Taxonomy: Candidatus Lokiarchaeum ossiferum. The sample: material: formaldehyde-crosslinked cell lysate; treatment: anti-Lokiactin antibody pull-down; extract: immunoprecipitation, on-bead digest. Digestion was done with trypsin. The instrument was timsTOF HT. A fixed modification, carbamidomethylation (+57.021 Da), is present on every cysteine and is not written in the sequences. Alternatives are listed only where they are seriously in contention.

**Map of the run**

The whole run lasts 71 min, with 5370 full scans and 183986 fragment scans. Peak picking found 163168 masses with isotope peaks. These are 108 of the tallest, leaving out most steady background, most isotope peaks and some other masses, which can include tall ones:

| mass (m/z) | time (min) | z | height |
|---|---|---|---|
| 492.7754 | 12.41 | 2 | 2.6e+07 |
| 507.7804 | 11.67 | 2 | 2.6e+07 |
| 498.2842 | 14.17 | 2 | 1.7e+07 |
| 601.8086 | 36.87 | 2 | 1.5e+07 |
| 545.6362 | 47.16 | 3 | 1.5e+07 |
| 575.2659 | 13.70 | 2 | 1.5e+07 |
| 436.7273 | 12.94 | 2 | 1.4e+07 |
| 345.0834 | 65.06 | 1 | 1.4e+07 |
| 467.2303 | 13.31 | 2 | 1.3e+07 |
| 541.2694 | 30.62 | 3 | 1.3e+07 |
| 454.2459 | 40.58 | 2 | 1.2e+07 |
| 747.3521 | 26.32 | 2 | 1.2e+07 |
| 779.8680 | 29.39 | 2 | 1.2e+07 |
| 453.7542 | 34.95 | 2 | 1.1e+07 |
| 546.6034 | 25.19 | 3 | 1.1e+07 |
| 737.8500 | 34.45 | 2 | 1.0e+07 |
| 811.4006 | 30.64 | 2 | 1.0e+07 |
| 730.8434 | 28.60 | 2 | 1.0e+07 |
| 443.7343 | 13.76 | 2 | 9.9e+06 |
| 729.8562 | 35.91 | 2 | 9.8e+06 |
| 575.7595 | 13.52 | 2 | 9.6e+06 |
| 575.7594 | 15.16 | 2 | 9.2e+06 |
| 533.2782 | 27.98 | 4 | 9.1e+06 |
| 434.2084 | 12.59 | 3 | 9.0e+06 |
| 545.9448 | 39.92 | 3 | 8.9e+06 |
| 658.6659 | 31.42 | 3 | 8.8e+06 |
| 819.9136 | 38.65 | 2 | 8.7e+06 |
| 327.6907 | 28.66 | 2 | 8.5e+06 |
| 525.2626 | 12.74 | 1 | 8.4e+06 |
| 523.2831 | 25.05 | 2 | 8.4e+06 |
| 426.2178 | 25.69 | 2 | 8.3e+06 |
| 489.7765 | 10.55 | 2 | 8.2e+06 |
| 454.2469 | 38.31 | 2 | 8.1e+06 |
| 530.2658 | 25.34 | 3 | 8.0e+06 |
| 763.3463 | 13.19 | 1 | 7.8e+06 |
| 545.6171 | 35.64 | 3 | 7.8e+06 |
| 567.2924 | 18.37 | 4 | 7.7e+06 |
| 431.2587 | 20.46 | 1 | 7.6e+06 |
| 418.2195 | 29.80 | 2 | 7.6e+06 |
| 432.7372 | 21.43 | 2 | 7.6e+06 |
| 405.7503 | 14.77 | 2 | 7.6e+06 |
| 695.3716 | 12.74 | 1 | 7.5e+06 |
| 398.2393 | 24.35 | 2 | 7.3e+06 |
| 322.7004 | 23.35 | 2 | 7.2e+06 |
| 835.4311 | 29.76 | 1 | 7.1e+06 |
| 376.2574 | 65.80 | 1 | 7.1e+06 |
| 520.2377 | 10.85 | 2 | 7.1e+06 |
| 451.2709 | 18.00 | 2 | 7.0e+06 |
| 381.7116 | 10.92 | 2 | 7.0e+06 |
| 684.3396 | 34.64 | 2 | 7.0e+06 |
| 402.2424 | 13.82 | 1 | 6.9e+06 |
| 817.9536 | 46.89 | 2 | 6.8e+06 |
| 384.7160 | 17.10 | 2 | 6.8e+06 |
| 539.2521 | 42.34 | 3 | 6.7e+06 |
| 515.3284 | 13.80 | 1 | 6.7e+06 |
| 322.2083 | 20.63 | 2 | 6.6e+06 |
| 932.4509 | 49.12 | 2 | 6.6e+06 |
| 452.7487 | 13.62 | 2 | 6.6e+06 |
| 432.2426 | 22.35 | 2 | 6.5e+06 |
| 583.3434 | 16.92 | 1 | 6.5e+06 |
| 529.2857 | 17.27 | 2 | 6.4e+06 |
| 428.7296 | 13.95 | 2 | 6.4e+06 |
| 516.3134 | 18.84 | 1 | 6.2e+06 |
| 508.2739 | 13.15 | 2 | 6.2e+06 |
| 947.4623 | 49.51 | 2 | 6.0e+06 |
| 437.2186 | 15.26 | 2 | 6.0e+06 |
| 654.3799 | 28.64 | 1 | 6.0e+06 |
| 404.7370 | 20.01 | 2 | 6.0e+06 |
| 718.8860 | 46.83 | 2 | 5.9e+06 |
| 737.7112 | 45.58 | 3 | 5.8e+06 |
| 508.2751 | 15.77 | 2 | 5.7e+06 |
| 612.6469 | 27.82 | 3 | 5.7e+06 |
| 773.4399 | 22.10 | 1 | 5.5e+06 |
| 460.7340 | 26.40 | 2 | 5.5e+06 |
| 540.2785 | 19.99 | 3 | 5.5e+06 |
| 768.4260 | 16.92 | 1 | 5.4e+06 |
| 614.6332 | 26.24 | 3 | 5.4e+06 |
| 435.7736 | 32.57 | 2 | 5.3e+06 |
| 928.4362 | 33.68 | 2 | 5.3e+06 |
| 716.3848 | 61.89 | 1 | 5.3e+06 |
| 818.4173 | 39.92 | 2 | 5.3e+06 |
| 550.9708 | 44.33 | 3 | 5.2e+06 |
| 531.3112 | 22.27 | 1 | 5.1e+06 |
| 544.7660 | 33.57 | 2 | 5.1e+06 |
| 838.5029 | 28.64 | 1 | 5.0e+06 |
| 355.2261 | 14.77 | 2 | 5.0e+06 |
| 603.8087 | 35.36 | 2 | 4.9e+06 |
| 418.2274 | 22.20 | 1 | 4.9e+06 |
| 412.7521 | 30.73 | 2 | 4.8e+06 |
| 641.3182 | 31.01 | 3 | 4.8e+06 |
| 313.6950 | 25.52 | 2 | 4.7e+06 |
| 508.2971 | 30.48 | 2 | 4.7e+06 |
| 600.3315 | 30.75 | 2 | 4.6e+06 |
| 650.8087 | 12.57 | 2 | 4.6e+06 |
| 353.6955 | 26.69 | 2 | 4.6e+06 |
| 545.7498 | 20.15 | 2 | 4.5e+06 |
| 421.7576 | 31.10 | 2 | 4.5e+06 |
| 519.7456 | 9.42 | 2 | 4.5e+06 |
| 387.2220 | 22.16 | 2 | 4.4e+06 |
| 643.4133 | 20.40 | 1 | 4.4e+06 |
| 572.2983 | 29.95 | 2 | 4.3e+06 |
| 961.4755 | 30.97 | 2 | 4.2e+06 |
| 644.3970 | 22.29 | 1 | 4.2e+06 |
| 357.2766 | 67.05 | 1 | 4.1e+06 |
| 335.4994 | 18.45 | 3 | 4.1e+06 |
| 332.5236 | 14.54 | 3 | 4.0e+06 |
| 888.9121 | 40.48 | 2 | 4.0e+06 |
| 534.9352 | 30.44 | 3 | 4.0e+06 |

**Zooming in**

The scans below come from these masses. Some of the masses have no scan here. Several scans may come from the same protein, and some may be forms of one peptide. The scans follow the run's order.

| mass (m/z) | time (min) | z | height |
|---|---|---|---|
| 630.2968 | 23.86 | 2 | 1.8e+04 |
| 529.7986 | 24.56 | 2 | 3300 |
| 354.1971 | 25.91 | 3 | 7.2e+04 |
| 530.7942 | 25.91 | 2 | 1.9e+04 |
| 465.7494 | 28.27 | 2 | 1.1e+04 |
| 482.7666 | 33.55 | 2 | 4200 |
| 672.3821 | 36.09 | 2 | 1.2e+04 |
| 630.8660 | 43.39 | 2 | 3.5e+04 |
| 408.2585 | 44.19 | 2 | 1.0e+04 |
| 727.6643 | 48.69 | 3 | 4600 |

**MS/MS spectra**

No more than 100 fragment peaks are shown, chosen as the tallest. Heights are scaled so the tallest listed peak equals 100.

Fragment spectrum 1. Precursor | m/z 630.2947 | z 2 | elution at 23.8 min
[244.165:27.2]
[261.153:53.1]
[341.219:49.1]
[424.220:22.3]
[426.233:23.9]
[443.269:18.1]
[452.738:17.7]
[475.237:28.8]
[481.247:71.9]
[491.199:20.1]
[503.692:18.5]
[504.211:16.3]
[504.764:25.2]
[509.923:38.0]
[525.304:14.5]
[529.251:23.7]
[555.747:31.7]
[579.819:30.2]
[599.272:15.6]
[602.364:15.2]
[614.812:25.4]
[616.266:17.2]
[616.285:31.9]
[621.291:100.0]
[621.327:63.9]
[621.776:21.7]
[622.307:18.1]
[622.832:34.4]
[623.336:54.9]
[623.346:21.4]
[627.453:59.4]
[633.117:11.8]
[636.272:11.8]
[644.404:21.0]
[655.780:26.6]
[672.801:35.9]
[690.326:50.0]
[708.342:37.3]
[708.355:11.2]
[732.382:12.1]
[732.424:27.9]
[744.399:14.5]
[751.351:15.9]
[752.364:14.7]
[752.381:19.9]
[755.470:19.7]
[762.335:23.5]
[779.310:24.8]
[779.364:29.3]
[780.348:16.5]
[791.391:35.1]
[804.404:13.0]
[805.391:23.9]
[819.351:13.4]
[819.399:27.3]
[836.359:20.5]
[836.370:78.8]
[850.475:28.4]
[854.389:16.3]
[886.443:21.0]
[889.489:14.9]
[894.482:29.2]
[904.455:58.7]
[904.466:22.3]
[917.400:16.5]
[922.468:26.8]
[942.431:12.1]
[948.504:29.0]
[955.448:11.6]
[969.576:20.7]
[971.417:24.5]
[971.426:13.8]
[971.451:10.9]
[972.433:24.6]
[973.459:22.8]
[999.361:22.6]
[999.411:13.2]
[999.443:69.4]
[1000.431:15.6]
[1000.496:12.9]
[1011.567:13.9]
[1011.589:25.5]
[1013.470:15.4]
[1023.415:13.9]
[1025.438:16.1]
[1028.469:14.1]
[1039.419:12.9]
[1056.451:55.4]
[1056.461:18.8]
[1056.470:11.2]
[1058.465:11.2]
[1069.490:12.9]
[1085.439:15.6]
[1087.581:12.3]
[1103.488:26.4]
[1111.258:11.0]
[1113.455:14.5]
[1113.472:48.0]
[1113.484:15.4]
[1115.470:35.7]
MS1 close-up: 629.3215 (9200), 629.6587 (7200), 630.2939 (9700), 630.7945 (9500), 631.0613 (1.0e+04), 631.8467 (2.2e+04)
Possible sequences:
#1 RWESGYGYGGK - confident, 98%
Source protein: Uncharacterized protein (NEF87_002058, A0ABY6HQJ0)
Labelled peaks: y3 at 261.153 | y4 at 424.220 | y5 at 481.247 | y9 at 917.400 | y10 at 1103.488 | b5 at 616.285 | b7 at 836.370 | b8 at 999.443 | b9 at 1056.451 | b10 at 1113.472 | b6-17 at 762.335 | b7-17 at 819.351 | b9-17 at 1039.419 | parent-18^2 at 621.291 | parent-17^2 at 621.776

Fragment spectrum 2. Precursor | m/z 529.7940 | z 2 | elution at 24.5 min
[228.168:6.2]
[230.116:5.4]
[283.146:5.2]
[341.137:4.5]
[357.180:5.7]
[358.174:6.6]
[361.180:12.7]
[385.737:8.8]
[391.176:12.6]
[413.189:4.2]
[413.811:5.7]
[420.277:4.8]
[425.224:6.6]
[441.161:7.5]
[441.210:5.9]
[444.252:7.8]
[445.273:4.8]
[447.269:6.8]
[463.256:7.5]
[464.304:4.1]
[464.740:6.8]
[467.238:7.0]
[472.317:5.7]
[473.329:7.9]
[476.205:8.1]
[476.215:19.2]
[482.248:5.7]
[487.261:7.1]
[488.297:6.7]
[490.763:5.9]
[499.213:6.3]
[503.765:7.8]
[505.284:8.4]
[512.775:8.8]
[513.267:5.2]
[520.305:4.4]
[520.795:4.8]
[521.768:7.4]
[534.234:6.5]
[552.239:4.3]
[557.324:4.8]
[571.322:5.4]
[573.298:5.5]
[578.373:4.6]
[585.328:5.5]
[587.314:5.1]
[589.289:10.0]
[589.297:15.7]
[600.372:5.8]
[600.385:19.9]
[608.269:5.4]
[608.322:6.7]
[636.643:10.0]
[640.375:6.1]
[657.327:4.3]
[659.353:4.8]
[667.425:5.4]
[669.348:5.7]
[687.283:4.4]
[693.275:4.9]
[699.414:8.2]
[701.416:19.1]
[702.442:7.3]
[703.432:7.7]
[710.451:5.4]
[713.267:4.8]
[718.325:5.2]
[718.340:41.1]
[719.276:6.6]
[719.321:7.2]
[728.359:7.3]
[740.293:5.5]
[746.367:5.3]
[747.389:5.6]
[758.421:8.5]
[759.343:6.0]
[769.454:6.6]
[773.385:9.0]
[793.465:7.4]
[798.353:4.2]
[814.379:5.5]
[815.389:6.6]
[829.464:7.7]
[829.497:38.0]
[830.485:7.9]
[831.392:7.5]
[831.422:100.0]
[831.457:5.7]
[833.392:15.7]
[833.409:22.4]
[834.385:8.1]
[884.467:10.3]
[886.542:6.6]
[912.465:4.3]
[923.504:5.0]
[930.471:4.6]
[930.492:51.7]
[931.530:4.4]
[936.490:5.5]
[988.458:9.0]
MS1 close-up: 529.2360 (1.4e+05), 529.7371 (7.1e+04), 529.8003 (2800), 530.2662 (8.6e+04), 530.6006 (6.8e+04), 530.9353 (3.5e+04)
Possible sequences:
#1 KVLEIDGER - confident, 99%
Source protein: Uncharacterized protein (NEF87_002058, A0ABY6HQJ0)
Labelled peaks: y3 at 361.180 | y4 at 476.215 | y5 at 589.297 | y6 at 718.340 | y7 at 831.422 | y8 at 930.492 | b2 at 228.168 | b8 at 884.467 | y7-17 at 814.379 | y8-18 at 912.465 | parent-18^2 at 520.795

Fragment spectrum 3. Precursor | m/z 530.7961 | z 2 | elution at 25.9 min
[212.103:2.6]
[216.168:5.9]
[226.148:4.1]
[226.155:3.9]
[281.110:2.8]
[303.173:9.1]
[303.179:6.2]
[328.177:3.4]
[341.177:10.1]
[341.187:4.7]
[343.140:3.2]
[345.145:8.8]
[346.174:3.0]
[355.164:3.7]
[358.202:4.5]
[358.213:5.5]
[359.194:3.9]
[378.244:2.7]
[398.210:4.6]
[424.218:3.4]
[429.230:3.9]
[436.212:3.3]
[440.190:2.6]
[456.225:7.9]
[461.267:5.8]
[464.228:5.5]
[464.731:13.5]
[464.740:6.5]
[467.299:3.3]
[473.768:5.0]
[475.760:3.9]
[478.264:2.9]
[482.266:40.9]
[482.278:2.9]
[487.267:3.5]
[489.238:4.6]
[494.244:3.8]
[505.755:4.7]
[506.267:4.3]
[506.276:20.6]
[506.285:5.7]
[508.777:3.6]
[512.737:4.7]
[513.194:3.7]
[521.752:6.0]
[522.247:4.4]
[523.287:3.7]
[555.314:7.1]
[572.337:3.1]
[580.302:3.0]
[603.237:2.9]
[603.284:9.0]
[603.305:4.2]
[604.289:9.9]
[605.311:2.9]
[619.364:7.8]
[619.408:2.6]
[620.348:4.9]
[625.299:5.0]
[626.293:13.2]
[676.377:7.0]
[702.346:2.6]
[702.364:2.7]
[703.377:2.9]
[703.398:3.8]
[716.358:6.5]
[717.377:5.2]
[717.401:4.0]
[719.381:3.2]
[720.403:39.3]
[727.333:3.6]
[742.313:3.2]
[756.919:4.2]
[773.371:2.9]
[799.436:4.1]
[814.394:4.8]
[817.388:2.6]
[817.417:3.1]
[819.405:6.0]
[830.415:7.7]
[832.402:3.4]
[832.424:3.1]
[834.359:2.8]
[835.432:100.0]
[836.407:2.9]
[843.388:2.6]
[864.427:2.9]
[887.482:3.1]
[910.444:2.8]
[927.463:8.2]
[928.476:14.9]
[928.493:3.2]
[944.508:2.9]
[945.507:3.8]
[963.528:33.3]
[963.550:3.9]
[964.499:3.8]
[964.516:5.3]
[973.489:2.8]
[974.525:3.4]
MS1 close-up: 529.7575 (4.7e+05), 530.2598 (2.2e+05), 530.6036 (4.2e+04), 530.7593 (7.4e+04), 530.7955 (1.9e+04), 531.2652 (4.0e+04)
Possible sequences:
#1 PKDTLMISR - confident, 99%
Labelled peaks: y4 at 506.276 | y5 at 619.364 | y6 at 720.403 | y7 at 835.432 | y8 at 963.528 | y8^2 at 482.266 | b2 at 226.155 | b3 at 341.187 | b5 at 555.314 | b7 at 799.436 | y3-17 at 358.213 | y6-17 at 703.377 | y7-18 at 817.417 | y8-18 at 945.507 | b4-18 at 424.218

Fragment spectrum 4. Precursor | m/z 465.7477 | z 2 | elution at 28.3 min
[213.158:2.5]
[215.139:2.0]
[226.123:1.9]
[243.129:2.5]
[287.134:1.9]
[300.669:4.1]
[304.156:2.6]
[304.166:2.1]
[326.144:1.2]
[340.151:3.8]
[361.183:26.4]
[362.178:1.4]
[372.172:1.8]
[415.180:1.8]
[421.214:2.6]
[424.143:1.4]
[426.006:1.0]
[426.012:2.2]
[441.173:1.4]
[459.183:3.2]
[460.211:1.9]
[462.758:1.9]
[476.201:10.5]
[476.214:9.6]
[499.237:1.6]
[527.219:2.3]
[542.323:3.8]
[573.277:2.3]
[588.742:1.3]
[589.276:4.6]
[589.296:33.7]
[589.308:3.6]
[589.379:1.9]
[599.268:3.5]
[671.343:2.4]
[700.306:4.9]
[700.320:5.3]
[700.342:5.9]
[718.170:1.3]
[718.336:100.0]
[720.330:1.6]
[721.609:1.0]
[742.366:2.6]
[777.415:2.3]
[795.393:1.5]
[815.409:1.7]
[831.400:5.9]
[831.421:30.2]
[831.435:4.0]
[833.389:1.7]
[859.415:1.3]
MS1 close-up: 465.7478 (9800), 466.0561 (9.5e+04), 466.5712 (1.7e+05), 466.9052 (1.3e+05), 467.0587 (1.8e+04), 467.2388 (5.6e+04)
Relative to scan 2, this peptide measures about 128.09 Da lighter. The peaks in common include scan 2's y3, y4, y5, y6 and y7.
Possible sequences:
#1 VLEIDGER - confident, 99%
Source protein: Uncharacterized protein (NEF87_002058, A0ABY6HQJ0)
Labelled peaks: y2 at 304.166 | y3 at 361.183 | y4 at 476.214 | y5 at 589.296 | y6 at 718.336 | y7 at 831.421 | b2 at 213.158 | y2-17 at 287.134 | y4-17 at 459.183 | y6-18 at 700.320 | EIDG internal at 415.180

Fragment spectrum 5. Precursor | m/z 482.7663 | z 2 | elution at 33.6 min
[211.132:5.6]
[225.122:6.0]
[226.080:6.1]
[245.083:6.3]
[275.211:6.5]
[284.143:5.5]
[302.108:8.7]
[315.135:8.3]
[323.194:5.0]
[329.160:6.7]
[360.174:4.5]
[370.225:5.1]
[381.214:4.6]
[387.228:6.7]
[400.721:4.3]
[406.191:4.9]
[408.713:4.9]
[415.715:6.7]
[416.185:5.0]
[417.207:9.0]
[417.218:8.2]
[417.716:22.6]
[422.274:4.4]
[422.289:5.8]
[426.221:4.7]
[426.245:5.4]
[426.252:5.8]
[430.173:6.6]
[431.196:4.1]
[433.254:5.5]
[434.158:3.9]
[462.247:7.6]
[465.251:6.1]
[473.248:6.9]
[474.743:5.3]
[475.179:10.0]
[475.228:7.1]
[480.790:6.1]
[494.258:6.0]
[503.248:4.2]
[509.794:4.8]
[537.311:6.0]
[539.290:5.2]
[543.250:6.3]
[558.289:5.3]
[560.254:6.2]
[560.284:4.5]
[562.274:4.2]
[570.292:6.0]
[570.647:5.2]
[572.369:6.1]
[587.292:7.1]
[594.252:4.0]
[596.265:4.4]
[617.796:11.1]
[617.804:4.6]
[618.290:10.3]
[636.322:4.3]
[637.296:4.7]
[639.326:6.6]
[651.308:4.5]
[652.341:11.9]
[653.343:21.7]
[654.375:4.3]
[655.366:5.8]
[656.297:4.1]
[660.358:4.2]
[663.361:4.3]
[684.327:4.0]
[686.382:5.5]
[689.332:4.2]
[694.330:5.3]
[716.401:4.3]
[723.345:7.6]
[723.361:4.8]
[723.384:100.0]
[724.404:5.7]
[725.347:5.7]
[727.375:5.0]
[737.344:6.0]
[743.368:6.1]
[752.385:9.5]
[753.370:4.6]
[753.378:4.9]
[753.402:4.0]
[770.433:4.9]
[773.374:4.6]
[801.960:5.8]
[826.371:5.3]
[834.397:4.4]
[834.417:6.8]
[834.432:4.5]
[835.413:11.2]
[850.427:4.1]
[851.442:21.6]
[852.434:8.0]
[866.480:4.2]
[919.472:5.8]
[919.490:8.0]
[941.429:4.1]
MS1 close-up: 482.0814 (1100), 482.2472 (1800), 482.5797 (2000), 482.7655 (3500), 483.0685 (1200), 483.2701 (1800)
Possible sequences:
#1 LQWDFKK - leaning, 70%
Source protein: Uncharacterized protein (NEF87_002058, A0ABY6HQJ0), if the peptide is right
Labelled peaks: y2 at 275.211 | y3 at 422.274 | y4 at 537.311 | y5 at 723.384 | y6 at 851.442 | y6^2 at 426.221 | b4 at 543.250 | y6-17 at 834.417 | y6-18^2 at 417.218 | y6-17^2 at 417.716 | b2-17 at 225.122 | QWD internal at 430.173

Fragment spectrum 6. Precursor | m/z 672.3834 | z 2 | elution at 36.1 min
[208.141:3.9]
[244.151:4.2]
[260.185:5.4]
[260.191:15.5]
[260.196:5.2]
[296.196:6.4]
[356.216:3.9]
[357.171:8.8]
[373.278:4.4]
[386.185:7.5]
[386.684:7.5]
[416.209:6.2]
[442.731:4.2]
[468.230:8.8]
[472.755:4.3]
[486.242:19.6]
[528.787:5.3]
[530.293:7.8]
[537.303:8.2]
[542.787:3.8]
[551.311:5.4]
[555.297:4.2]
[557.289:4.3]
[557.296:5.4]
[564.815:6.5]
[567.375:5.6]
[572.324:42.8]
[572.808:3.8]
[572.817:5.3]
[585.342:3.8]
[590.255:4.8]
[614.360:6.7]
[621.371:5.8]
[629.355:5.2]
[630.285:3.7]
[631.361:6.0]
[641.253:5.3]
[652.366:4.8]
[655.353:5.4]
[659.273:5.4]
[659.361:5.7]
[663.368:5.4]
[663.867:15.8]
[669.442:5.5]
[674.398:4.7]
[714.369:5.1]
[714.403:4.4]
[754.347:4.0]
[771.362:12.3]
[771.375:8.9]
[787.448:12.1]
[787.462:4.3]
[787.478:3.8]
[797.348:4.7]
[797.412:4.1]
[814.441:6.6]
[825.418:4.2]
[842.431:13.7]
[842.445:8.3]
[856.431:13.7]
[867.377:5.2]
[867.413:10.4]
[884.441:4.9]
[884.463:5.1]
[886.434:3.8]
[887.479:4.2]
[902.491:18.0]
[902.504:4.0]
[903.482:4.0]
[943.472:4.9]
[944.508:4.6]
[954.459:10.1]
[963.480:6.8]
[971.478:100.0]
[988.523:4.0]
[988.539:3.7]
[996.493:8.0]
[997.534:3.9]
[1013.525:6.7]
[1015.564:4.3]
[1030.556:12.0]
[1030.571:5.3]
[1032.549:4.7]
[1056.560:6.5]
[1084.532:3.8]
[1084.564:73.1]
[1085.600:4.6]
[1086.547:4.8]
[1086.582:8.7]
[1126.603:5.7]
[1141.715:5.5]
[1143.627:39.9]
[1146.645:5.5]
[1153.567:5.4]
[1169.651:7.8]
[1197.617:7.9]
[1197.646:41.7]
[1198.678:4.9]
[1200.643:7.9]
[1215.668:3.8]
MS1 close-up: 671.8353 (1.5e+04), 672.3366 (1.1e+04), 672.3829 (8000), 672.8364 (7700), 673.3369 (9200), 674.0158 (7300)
Possible sequences:
#1 SILQDREEILK - confident, 99%
Source protein: Uncharacterized protein (NEF87_002058, A0ABY6HQJ0)
Labelled peaks: y2 at 260.196 | y3 at 373.278 | y5 at 631.361 | y6 at 787.462 | y7 at 902.491 | y8 at 1030.556 | y9 at 1143.627 | y9^2 at 572.324 | b5 at 557.296 | b7 at 842.431 | b8 at 971.478 | b8^2 at 486.242 | b9 at 1084.564 | b9^2 at 542.787 | b10 at 1197.646 | y8-17 at 1013.525 | y9-17 at 1126.603 | b3-18 at 296.196 | b7-17 at 825.418 | b8-17 at 954.459 | a7 at 814.441 | a9 at 1056.560 | a10 at 1169.651 | parent-18^2 at 663.368 | parent-17^2 at 663.867 | EIL internal at 356.216

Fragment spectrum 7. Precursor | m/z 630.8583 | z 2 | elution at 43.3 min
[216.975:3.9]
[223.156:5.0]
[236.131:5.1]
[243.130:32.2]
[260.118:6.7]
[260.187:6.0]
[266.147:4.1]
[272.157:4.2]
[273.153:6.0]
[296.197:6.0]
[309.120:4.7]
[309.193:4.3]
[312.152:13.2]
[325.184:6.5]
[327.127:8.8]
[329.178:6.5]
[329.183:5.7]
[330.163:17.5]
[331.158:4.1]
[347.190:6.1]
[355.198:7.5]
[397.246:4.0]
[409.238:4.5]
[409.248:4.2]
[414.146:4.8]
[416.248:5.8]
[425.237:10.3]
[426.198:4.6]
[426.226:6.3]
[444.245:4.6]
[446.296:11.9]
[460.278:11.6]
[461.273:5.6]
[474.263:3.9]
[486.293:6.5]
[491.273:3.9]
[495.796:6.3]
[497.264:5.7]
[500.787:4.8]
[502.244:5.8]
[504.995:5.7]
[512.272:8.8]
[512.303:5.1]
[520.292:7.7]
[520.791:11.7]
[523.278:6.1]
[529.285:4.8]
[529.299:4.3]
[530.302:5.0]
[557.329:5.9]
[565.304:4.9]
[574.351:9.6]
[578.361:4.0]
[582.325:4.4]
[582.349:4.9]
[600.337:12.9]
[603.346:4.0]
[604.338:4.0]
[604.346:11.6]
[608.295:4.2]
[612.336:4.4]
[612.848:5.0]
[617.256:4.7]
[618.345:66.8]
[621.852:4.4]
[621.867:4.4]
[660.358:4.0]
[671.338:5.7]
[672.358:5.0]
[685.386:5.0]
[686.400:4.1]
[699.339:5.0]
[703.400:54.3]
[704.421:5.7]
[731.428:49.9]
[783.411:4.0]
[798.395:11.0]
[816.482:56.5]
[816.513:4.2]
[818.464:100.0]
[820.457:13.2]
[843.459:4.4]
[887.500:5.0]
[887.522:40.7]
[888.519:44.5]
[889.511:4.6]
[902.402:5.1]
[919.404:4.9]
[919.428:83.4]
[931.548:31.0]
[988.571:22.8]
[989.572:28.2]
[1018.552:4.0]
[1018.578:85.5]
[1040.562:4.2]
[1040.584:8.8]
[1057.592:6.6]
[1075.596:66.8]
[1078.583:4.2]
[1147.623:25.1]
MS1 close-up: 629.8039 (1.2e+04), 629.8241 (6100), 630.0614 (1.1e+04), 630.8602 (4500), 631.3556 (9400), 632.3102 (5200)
Possible sequences:
#1 IESLSLGTIEAK - confident, 99%
Source protein: Uncharacterized protein (NEF87_002058, A0ABY6HQJ0)
Labelled peaks: y3 at 347.190 | y4 at 460.278 | y6 at 618.345 | y7 at 731.428 | y8 at 818.464 | y9 at 931.548 | y10 at 1018.578 | y11 at 1147.623 | b2 at 243.130 | b3 at 330.163 | y3-18 at 329.183 | y6-18 at 600.337 | y10-18^2 at 500.787 | y11-18^2 at 565.304 | b3-18 at 312.152 | b4-18 at 425.237 | b5-18 at 512.272 | b8-18 at 783.411 | parent-18^2 at 621.852
Looks chimeric with: ALSTAIEQSVLK/2 at m/z 630.36, with b5 at 444.245 | y4 at 446.296 | b6 at 557.329 | y6 at 703.400 | y7 at 816.482 | y8 at 887.522 | y9 at 988.571 | y10 at 1075.596

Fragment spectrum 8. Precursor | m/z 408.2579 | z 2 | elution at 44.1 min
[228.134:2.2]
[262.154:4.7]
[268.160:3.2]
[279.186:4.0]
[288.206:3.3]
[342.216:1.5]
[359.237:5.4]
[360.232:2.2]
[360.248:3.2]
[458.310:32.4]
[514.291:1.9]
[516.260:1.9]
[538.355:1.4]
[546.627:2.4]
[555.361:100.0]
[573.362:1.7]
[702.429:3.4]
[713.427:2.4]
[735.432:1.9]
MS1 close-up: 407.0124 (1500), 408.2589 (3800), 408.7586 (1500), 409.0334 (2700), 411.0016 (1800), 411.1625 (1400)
Possible sequences:
#1 LFPVALR - confident, 99%
Source protein: Uncharacterized protein (NEF87_002058, A0ABY6HQJ0)
Labelled peaks: y2 at 288.206 | y3 at 359.237 | y4 at 458.310 | y5 at 555.361 | y6 at 702.429 | y3-17 at 342.216

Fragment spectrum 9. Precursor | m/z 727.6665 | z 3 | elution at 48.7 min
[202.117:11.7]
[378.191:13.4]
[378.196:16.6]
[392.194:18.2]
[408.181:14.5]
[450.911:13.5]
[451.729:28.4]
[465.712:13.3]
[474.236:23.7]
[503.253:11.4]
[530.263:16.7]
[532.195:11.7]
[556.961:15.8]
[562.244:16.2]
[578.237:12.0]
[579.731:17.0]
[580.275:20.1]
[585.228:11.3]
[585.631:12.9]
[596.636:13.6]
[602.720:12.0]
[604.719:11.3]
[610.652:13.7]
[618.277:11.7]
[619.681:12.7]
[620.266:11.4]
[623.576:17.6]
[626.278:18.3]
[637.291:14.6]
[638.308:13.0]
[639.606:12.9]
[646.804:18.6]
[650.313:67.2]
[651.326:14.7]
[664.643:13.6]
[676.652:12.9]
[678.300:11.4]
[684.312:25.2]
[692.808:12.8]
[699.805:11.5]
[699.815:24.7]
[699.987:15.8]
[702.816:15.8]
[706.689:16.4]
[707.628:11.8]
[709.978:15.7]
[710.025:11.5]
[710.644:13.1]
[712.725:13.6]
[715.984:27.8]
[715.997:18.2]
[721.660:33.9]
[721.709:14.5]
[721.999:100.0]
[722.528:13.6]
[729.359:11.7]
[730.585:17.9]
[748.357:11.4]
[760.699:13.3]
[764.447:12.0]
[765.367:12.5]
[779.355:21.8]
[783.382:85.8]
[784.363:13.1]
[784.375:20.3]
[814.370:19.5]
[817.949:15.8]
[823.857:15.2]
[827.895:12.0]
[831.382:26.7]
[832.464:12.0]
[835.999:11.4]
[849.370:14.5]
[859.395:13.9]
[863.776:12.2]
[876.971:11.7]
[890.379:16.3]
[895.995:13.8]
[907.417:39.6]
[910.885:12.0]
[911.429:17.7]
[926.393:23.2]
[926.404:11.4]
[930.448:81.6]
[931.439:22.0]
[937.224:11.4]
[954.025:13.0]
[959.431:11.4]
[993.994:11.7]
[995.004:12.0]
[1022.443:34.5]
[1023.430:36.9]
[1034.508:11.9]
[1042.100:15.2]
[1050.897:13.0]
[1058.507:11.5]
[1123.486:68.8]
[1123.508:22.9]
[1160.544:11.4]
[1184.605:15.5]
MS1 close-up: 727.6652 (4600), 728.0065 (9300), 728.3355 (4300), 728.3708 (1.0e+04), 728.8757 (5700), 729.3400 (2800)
Possible sequences:
#1 GNHFIDVFQTDQEFGDPSK - confident, 99%
Source protein: Uncharacterized protein (NEF87_002058, A0ABY6HQJ0)
Labelled peaks: y5 at 503.253 | y6 at 650.313 | y7 at 779.355 | y8 at 907.417 | y9 at 1022.443 | y10 at 1123.486 | y10^2 at 562.244 | y11^2 at 626.278 | y12^2 at 699.815 | b6 at 684.312 | b7 at 783.382 | b7^2 at 392.194 | b8 at 930.448 | b9 at 1058.507 | b10^2 at 580.275 | y8-17 at 890.379 | b7-18 at 765.367 | b12-18^2 at 692.808 | b15-18^2 at 859.395 | parent-18^3 at 721.660 | parent-17^3 at 721.999

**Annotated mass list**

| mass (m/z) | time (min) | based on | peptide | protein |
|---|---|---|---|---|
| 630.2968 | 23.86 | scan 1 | RWESGYGYGGK | Uncharacterized protein (A0ABY6HQJ0) |
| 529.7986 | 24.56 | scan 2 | KVLEIDGER | Uncharacterized protein (A0ABY6HQJ0) |
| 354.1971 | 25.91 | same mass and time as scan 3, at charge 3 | PKDTLMISR | - |
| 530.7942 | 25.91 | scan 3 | PKDTLMISR | - |
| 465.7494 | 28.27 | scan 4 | VLEIDGER | Uncharacterized protein (A0ABY6HQJ0) |
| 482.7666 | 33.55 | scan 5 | LQWDFKK (uncertain) | Uncharacterized protein (A0ABY6HQJ0), if the peptide is right |
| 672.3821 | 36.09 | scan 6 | SILQDREEILK | Uncharacterized protein (A0ABY6HQJ0) |
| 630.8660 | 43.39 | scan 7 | IESLSLGTIEAK | Uncharacterized protein (A0ABY6HQJ0) |
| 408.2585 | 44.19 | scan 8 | LFPVALR | Uncharacterized protein (A0ABY6HQJ0) |
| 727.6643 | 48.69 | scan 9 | GNHFIDVFQTDQEFGDPSK | Uncharacterized protein (A0ABY6HQJ0) |

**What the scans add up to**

- Scans 1, 2, 4, 6, 7, 8 and 9: 7 peptides of Uncharacterized protein (NEF87_002058, A0ABY6HQJ0). These scans cover residues 4-14, 73-83, 145-163, 278-284, 343-351 and 385-396 of its 405 residues. Scan 5 may belong here too.